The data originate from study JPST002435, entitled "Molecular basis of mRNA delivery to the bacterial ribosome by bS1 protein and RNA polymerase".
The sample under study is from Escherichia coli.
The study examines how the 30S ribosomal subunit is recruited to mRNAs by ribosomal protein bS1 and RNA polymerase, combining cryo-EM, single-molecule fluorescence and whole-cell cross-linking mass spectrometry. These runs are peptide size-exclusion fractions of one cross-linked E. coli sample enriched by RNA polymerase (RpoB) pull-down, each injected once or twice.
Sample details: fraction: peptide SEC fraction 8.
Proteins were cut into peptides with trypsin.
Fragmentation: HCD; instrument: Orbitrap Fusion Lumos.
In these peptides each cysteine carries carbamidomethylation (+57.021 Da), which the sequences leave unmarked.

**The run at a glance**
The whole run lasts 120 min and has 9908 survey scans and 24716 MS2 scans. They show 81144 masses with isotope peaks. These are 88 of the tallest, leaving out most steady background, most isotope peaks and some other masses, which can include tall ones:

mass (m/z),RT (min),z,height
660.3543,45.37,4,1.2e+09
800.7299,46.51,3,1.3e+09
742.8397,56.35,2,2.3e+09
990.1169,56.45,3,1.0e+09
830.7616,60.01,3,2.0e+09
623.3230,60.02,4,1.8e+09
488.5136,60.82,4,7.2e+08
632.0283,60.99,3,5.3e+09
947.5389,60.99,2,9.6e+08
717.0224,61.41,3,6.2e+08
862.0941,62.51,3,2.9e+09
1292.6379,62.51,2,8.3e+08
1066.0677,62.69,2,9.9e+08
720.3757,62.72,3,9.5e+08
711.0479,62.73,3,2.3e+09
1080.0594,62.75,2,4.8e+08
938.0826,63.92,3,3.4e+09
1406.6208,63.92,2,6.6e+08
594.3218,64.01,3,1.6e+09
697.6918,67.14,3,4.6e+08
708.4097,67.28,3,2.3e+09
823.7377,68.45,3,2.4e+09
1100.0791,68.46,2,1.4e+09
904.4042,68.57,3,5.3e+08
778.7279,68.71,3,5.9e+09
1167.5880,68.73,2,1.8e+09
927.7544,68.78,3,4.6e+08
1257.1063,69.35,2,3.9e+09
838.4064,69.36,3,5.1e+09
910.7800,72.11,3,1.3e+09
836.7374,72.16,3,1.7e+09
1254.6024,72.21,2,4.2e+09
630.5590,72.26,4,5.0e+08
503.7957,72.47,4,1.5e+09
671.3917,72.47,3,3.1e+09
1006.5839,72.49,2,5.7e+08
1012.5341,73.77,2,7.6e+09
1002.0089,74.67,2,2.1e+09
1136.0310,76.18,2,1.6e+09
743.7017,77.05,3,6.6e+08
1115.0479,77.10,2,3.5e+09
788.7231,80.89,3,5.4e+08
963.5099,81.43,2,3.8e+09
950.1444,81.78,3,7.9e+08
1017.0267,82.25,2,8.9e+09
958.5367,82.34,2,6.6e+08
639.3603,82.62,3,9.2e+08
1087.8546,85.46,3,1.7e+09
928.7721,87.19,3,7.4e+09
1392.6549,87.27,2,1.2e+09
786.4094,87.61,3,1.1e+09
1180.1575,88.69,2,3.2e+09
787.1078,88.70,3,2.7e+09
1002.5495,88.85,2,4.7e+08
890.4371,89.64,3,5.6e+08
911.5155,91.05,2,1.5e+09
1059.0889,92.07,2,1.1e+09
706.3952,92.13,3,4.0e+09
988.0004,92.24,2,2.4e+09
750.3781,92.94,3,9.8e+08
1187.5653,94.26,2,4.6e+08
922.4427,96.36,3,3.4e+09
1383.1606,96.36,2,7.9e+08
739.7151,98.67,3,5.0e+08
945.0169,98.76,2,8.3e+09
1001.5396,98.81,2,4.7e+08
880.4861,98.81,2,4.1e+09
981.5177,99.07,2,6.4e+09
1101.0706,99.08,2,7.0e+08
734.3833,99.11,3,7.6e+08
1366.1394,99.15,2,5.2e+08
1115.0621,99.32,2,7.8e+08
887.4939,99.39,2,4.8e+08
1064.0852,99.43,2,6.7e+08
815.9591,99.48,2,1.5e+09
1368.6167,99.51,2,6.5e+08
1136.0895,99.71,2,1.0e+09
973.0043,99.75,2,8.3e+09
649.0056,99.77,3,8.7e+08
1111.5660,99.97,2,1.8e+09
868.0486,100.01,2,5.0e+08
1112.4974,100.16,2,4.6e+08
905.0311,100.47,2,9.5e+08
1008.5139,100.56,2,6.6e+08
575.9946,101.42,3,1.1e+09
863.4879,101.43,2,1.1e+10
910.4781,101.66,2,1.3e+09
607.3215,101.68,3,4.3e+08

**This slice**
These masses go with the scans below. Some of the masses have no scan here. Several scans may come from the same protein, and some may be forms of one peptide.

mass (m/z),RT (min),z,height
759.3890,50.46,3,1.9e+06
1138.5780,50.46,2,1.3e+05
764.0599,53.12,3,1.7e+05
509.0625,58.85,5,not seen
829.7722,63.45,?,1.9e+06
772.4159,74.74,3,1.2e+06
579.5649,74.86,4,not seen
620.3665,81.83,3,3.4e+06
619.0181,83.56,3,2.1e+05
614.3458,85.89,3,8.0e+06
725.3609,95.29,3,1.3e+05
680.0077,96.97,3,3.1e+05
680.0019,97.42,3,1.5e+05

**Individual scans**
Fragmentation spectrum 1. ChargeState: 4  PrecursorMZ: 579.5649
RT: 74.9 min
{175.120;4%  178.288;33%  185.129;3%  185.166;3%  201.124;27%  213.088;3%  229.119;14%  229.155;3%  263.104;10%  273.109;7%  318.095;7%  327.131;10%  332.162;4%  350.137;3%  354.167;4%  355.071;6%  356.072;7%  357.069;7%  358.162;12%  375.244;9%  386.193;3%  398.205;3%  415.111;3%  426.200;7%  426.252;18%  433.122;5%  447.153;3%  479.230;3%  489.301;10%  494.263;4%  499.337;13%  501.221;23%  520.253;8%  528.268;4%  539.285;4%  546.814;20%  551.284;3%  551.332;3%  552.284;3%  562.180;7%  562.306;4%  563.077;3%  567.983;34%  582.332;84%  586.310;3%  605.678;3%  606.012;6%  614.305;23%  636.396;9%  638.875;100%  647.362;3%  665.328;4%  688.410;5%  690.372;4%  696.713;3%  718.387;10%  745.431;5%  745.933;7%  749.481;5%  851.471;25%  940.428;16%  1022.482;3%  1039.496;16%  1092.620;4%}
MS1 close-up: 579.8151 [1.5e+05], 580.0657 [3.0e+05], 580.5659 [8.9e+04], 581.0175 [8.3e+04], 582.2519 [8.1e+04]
Proposed peptides:
1. DLEE[+14.0157]IPDNVIADLDIHPVKR, probability 70%
2. DLE[+14.0157]EIPDNVIADLDIHPVKR, probability 20%
These differ only in where the modification sits.
Peak assignments under the best match: 175.120 [y1] | 185.129 [int(IA)] | 201.124 [a2] | 213.088 [int(PD)] | 229.119 [b2] | 273.109 [int(EE[+14.0157])] | 327.131 [int(PDN)] | 358.162 [b3] | 375.244 [y6++] | 386.193 [int(LEE[+14.0157])] | 426.200 [int(PDNV)] | 426.252 [y11+++] | 489.301 [y8++] | 499.337 [y4] | 501.221 [b4] | 539.285 [int(PDNVI)] | 546.814 [y9++] | 567.983 [y15+++] | 582.332 [y10++] | 586.310 [a5] | 605.678 [y16+++] | 614.305 [b5] | 636.396 [y5] | 638.875 [y11++] | 688.410 [y12++] | 745.431 [y13++] | 745.933 [y13++ iso1] | 749.481 [y6] | 851.471 [y15++] | 940.428 [b8] | 1039.496 [b9] | 1092.620 [y9]

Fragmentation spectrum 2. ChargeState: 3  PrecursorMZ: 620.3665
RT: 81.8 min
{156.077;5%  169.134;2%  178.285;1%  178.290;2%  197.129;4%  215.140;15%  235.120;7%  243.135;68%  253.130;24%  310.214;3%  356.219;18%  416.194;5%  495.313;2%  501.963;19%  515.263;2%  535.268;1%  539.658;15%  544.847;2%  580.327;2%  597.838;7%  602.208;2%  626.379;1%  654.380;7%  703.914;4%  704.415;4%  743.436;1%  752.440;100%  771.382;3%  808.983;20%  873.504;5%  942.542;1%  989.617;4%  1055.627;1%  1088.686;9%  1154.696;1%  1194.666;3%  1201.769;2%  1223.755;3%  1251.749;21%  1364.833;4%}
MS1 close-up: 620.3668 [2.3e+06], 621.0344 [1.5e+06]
Proposed peptides:
1. IEIPVLPLRDVVVYPH, probability 99%
Peak assignments: 156.077 [y1] | 169.134 [int(PV-CO)] | 197.129 [int(PV)] | 215.140 [a2] | 235.120 [y2-H2O] | 243.135 [b2] | 253.130 [y2] | 310.214 [int(IPV)] | 356.219 [b3] | 416.194 [y3] | 501.963 [y13+++] | 515.263 [y4] | 539.658 [y14+++] | 597.838 [y10++] | 654.380 [y11++] | 703.914 [y12++] | 704.415 [y12++ iso1] | 743.436 [y13-H2O++] | 752.440 [y13++] | 808.983 [y14++] | 873.504 [y15++] | 1194.666 [y10]

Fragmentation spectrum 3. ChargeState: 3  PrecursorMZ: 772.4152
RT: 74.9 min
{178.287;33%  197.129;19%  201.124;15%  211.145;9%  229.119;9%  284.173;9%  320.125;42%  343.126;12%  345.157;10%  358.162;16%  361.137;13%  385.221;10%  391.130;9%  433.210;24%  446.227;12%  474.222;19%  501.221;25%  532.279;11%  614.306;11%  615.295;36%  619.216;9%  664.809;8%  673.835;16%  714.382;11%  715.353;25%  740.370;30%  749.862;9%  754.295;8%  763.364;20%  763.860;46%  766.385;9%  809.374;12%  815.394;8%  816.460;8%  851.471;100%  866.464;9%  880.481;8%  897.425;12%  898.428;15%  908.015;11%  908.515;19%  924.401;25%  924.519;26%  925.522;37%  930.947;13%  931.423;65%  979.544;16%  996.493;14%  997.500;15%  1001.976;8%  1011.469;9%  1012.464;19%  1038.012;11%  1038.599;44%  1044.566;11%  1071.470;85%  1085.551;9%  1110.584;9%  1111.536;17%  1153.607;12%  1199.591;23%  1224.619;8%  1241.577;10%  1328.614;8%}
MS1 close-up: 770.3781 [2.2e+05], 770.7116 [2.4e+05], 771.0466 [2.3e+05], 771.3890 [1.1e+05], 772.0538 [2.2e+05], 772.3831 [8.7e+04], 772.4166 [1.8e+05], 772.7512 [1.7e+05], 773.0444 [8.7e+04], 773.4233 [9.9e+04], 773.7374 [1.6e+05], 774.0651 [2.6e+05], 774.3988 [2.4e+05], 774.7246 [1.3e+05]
Proposed peptides:
1. DLEE[+14.0157]IPDNVIADLDIHPVKR, probability 40%
Peak assignments: 201.124 [a2] | 229.119 [b2] | 358.162 [b3] | 501.221 [b4] | 614.306 [b5] | 851.471 [y15++] | 908.015 [y16++] | 908.515 [y16++ iso1] | 979.544 [y17++]

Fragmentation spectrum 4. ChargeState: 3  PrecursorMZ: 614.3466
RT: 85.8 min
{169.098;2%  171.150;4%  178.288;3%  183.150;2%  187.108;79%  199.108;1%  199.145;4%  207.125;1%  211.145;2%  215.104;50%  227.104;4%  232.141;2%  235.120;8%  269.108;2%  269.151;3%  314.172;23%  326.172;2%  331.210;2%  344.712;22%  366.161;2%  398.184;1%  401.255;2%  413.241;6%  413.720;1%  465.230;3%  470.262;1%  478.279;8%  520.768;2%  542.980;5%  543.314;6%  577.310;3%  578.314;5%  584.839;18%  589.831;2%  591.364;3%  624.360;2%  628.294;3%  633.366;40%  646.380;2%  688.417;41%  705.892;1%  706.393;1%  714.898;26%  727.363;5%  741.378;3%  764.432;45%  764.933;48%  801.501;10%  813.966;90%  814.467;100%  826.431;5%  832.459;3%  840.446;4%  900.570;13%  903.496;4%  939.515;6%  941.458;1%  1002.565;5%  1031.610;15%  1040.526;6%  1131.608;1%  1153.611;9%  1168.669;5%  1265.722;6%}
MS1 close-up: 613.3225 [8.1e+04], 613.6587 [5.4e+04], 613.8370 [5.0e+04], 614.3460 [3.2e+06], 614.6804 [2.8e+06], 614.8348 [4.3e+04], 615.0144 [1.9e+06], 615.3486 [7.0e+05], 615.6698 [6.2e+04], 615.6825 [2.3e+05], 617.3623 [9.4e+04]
Proposed peptides:
1. DVVVYPHMVIPLFVGR, probability 99%
Peak assignments: 171.150 [int(VV-CO)] | 183.150 [int(IP-CO)] | 187.108 [a2] | 199.145 [int(VV)] | 207.125 [int(PH-CO)] | 211.145 [int(IP)] | 215.104 [b2] | 232.141 [y2] | 235.120 [int(PH)] | 269.108 [int(HM)] | 314.172 [b3] | 331.210 [y3] | 344.712 [y6++] | 366.161 [int(PHM)] | 398.184 [int(YPH)] | 401.255 [y7++] | 413.241 [b4] | 465.230 [int(PHMV)] | 478.279 [y4] | 520.768 [b9++] | 542.980 [y14+++] | 543.314 [y14+++ iso1] | 577.310 [b10++] | 578.314 [int(PHMVI)] | 584.839 [y10++] | 591.364 [y5] | 633.366 [y11++] | 688.417 [y6] | 714.898 [y12++] | 764.432 [y13++] | 764.933 [y13++ iso1] | 801.501 [y7] | 813.966 [y14++] | 814.467 [y14++ iso1] | 900.570 [y8] | 941.458 [b8] | 1031.610 [y9] | 1040.526 [b9] | 1153.611 [b10] | 1168.669 [y10] | 1265.722 [y11]

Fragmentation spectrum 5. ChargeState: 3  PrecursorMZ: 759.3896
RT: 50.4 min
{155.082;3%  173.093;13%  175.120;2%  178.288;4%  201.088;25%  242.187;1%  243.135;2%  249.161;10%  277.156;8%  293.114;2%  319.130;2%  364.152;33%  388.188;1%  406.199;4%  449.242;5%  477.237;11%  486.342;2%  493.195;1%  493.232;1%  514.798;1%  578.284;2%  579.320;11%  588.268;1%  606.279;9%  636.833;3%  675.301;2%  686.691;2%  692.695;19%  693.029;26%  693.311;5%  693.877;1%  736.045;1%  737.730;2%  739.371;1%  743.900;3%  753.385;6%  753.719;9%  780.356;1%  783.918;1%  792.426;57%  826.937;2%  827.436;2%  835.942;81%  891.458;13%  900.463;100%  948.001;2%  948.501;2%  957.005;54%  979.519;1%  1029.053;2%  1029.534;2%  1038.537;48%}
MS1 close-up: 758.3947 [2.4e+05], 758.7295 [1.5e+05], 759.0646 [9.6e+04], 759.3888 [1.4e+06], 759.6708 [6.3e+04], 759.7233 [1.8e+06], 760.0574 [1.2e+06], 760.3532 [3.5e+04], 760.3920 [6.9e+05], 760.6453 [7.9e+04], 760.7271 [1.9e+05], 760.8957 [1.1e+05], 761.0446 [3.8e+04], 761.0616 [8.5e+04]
Proposed peptides:
1. AEYLESPTIDEREQEVLVR, probability 99%
Peak assignments: 173.093 [a2] | 175.120 [y1] | 201.088 [b2] | 243.135 [int(LE)] | 249.161 [int(YL-CO)] | 277.156 [int(YL)] | 293.114 [int(EY)] | 364.152 [b3] | 388.188 [int(EYL-H2O)] | 406.199 [int(EYL)] | 449.242 [a4] | 477.237 [b4] | 486.342 [y4] | 493.232 [int(YLES)] | 514.798 [y8++] | 578.284 [a5] | 579.320 [y9++] | 588.268 [b5-H2O] | 606.279 [b5] | 636.833 [y10++] | 675.301 [b6-H2O] | 692.695 [y17+++] | 693.029 [y17+++ iso1] | 693.311 [b6] | 743.900 [y12++] | 753.385 [precursor-H2O+++] | 753.719 [precursor-NH3+++] | 783.918 [y13-NH3++] | 792.426 [y13++] | 826.937 [y14-H2O++] | 827.436 [y14-NH3++] | 835.942 [y14++] | 891.458 [y15-H2O++] | 900.463 [y15++] | 948.001 [y16-H2O++] | 948.501 [y16-NH3++] | 957.005 [y16++] | 1029.534 [y17-H2O++] | 1038.537 [y17++]

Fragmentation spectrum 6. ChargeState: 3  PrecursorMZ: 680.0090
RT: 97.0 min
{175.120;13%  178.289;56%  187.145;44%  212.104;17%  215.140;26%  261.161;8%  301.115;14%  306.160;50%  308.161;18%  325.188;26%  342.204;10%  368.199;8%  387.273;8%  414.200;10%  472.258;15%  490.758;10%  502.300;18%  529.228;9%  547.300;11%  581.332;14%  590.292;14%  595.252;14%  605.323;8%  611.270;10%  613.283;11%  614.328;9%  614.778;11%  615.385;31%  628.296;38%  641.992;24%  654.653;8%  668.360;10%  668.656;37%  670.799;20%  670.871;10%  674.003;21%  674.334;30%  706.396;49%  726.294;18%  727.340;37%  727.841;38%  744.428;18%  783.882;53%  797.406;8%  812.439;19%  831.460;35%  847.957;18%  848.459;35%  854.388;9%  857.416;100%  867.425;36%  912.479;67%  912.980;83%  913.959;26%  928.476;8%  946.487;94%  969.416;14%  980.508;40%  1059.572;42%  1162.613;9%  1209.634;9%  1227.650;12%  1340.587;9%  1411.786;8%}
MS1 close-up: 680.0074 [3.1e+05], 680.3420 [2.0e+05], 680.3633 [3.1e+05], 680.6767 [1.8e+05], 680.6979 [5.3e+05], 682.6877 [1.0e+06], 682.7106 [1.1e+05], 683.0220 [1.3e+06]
Proposed peptides:
1. NPLFLLDE[+14.0157]IDKMSSDMR, probability 80%
2. NPLFLLD[+14.0157]EIDKMSSDMR, probability 5%
These differ only in where the modification sits.
Peak assignments under the best match: 175.120 [y1] | 212.104 [b2] | 306.160 [y2] | 308.161 [b3-NH3] | 325.188 [b3] | 342.204 [int(LLD)] | 472.258 [b4] | 595.252 [y5] | 613.283 [y10++] | 641.992 [y16+++] | 670.799 [y11++] | 674.003 [precursor-H2O+++] | 674.334 [precursor-NH3+++] | 726.294 [y6] | 727.340 [y12++] | 727.841 [y12++ iso1] | 783.882 [y13++] | 854.388 [y7] | 857.416 [y14++] | 913.959 [y15++] | 969.416 [y8] | 1340.587 [y11]

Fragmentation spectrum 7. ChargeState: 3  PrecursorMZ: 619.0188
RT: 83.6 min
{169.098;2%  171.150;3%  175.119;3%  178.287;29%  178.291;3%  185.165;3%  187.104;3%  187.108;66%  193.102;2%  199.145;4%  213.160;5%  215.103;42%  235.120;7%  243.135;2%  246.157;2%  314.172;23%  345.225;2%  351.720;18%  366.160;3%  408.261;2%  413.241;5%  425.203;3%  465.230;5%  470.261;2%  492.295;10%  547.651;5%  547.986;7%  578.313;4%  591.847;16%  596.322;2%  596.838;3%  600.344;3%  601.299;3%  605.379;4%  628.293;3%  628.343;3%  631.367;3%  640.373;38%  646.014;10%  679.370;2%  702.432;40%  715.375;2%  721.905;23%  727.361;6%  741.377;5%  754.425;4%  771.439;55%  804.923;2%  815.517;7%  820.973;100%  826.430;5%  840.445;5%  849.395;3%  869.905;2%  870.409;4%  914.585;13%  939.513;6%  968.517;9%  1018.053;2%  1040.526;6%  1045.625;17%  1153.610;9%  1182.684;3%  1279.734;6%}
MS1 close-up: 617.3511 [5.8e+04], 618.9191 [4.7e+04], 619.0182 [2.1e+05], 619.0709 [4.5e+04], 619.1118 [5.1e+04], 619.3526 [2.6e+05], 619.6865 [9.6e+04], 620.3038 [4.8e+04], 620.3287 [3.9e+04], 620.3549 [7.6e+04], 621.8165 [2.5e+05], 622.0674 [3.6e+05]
Against scan 4, the neutral mass is about 14.02 Da heavier. The peaks in common include that scan's b2, b3, b4, b9 and b10. Shifted by that mass: scan 4's y2 to 246.157, y3 to 345.225, y4 to 492.295, y5 to 605.379, y6 to 702.432.
Proposed peptides:
1. DVVVYPHMVIPLFVGR[+14.0157], probability 80%
Peak assignments: 171.150 [int(VV-CO)] | 185.165 [int(VI-CO)] | 187.108 [a2] | 199.145 [int(VV)] | 213.160 [int(VI)] | 215.103 [b2] | 235.120 [int(PH)] | 246.157 [y2] | 314.172 [b3] | 345.225 [y3] | 351.720 [y6++] | 366.160 [int(PHM)] | 408.261 [y7++] | 413.241 [b4] | 465.230 [int(PHMV)] | 492.295 [y4] | 547.651 [y14+++] | 547.986 [y14+++ iso1] | 578.313 [int(PHMVI)] | 591.847 [y10++] | 605.379 [y5] | 640.373 [y11++] | 702.432 [y6] | 721.905 [y12++] | 771.439 [y13++] | 815.517 [y7] | 820.973 [y14++] | 914.585 [y8] | 1040.526 [b9] | 1045.625 [y9] | 1153.610 [b10] | 1182.684 [y10] | 1279.734 [y11]

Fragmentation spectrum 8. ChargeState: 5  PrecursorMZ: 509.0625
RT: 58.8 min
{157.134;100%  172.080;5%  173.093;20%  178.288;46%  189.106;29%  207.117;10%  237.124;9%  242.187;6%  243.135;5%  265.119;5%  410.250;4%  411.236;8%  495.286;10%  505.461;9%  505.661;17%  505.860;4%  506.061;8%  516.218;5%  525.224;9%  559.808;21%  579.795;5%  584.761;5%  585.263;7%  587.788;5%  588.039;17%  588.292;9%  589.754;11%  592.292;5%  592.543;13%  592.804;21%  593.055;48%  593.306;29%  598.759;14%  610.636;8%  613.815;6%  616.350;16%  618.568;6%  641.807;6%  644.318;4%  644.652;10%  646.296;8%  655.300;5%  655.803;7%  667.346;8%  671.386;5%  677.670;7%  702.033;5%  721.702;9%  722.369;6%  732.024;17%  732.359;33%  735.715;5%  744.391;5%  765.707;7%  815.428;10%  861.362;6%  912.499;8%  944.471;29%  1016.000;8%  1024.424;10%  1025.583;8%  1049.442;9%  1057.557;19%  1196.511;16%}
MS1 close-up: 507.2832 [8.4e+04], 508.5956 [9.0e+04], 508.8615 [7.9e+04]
Proposed peptides: none found

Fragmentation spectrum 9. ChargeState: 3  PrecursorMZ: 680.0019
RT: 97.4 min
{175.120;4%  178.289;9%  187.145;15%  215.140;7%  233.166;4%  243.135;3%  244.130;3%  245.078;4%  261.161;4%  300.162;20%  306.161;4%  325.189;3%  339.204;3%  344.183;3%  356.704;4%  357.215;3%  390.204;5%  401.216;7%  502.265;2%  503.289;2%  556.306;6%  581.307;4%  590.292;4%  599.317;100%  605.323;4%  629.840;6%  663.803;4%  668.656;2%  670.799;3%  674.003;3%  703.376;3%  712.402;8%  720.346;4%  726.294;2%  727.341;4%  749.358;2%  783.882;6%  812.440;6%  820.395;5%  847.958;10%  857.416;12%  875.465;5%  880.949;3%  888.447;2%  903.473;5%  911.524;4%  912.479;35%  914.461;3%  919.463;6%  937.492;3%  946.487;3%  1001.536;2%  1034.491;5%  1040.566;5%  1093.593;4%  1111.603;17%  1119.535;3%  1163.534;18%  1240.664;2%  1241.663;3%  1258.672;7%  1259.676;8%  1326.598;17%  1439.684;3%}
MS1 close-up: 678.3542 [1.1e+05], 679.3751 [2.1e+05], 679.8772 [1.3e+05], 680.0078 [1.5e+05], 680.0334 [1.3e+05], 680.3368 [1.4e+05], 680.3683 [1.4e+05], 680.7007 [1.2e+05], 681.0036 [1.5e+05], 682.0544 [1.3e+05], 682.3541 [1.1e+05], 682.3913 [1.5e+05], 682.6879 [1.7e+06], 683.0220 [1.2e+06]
Proposed peptides: none found

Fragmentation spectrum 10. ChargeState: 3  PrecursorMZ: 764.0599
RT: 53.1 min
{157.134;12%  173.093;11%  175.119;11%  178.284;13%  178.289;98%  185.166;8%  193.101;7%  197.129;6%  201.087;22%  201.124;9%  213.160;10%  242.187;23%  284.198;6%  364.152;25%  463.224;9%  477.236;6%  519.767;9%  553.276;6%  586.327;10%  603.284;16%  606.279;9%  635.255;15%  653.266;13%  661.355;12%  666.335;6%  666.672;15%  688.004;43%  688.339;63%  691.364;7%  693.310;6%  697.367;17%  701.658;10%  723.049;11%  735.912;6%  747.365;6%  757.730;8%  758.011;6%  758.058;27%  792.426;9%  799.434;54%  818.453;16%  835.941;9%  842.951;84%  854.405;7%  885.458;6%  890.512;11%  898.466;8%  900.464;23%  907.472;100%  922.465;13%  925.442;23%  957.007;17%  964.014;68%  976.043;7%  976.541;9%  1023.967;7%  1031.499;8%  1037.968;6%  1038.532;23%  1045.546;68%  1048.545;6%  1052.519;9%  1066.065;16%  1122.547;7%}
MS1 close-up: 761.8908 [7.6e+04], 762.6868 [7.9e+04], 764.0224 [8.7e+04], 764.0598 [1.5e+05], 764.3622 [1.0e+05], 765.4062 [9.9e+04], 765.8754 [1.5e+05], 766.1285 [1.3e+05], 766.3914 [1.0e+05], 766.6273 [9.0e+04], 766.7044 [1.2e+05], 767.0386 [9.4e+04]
Proposed peptides:
1. AEYLESPTIDE[+14.0157]REQEVLVR, probability 10%
2. AEYLESPTIDERE[+14.0157]QEVLVR, probability 10%
3. AEYLESPTIDEREQE[+14.0157]VLVR, probability 10%
4. AEYLESPTIDER[+14.0157]EQEVLVR, probability 5%
These differ only in where the modification sits.
Peak assignments under the best match: 173.093 [a2] | 175.119 [y1] | 185.166 [int(VL-CO)] | 201.087 [b2] | 213.160 [int(VL)] | 364.152 [b3] | 477.236 [b4] | 586.327 [y9++] | 606.279 [b5] | 693.310 [b6] | 697.367 [y17+++] | 758.058 [precursor-H2O+++] | 799.434 [y13++] | 842.951 [y14++] | 898.466 [y15-H2O++] | 907.472 [y15++] | 964.014 [y16++] | 1045.546 [y17++]

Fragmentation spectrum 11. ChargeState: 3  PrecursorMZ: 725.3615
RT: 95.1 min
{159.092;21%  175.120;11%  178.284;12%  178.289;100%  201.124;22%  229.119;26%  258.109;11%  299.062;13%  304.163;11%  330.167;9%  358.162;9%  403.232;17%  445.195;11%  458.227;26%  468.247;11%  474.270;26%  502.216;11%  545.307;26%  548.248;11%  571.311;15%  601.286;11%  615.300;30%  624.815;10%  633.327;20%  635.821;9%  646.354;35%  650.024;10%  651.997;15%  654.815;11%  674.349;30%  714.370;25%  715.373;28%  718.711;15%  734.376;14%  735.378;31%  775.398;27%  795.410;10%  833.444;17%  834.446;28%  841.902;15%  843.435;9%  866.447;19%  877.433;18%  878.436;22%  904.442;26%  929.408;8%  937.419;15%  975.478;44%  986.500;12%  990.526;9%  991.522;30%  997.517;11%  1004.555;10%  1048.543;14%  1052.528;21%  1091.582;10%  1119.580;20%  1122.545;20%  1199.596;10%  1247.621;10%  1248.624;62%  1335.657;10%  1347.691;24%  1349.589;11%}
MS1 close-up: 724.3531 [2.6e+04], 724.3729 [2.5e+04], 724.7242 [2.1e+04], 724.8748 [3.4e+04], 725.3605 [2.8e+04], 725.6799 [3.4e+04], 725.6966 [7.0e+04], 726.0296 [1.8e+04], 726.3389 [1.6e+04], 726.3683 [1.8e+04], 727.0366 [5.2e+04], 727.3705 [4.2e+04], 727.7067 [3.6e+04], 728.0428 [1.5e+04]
Proposed peptides:
1. MAPGPLEVAWFAEETAAVER, probability 99%
Peak assignments: 159.092 [Imm-W] | 175.120 [y1] | 304.163 [y2] | 403.232 [y3] | 474.270 [y4] | 545.307 [y5] | 646.354 [y6] | 654.815 [y11++] | 775.398 [y7] | 795.410 [b8] | 866.447 [b9] | 904.442 [y8] | 975.478 [y9] | 986.500 [y18++] | 1052.528 [b10] | 1122.545 [y10] | 1199.596 [b11]

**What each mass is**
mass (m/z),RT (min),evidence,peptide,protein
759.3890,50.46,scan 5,AEYLESPTIDEREQEVLVR,lon
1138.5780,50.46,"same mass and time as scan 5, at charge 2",AEYLESPTIDEREQEVLVR,lon
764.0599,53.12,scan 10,AEYLESPTIDE[+14.0157]REQEVLVR (only a guess),"lon, if the peptide is right"
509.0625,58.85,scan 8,unassigned,-
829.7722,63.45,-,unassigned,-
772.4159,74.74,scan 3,DLEE[+14.0157]IPDNVIADLDIHPVKR (only a guess),"lon, if the peptide is right"
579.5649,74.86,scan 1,DLEE[+14.0157]IPDNVIADLDIHPVKR (site uncertain),lon
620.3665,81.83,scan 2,IEIPVLPLRDVVVYPH,lon
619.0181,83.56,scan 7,DVVVYPHMVIPLFVGR[+14.0157] (uncertain),"lon, if the peptide is right"
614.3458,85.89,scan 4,DVVVYPHMVIPLFVGR,lon
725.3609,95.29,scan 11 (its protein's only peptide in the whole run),MAPGPLEVAWFAEETAAVER,ubiJ (rests on one peptide)
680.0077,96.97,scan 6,NPLFLLDE[+14.0157]IDKMSSDMR (site uncertain),lon
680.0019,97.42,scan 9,unassigned,-

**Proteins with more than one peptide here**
- Scans 1, 2, 4, 5 and 6: 5 peptides of Lon protease (lon, P0A9M0). These scans cover residues 9-33, 114-132, 417-433 and 743-762 of its 784 residues. Scans 3, 7 and 10 may belong here too.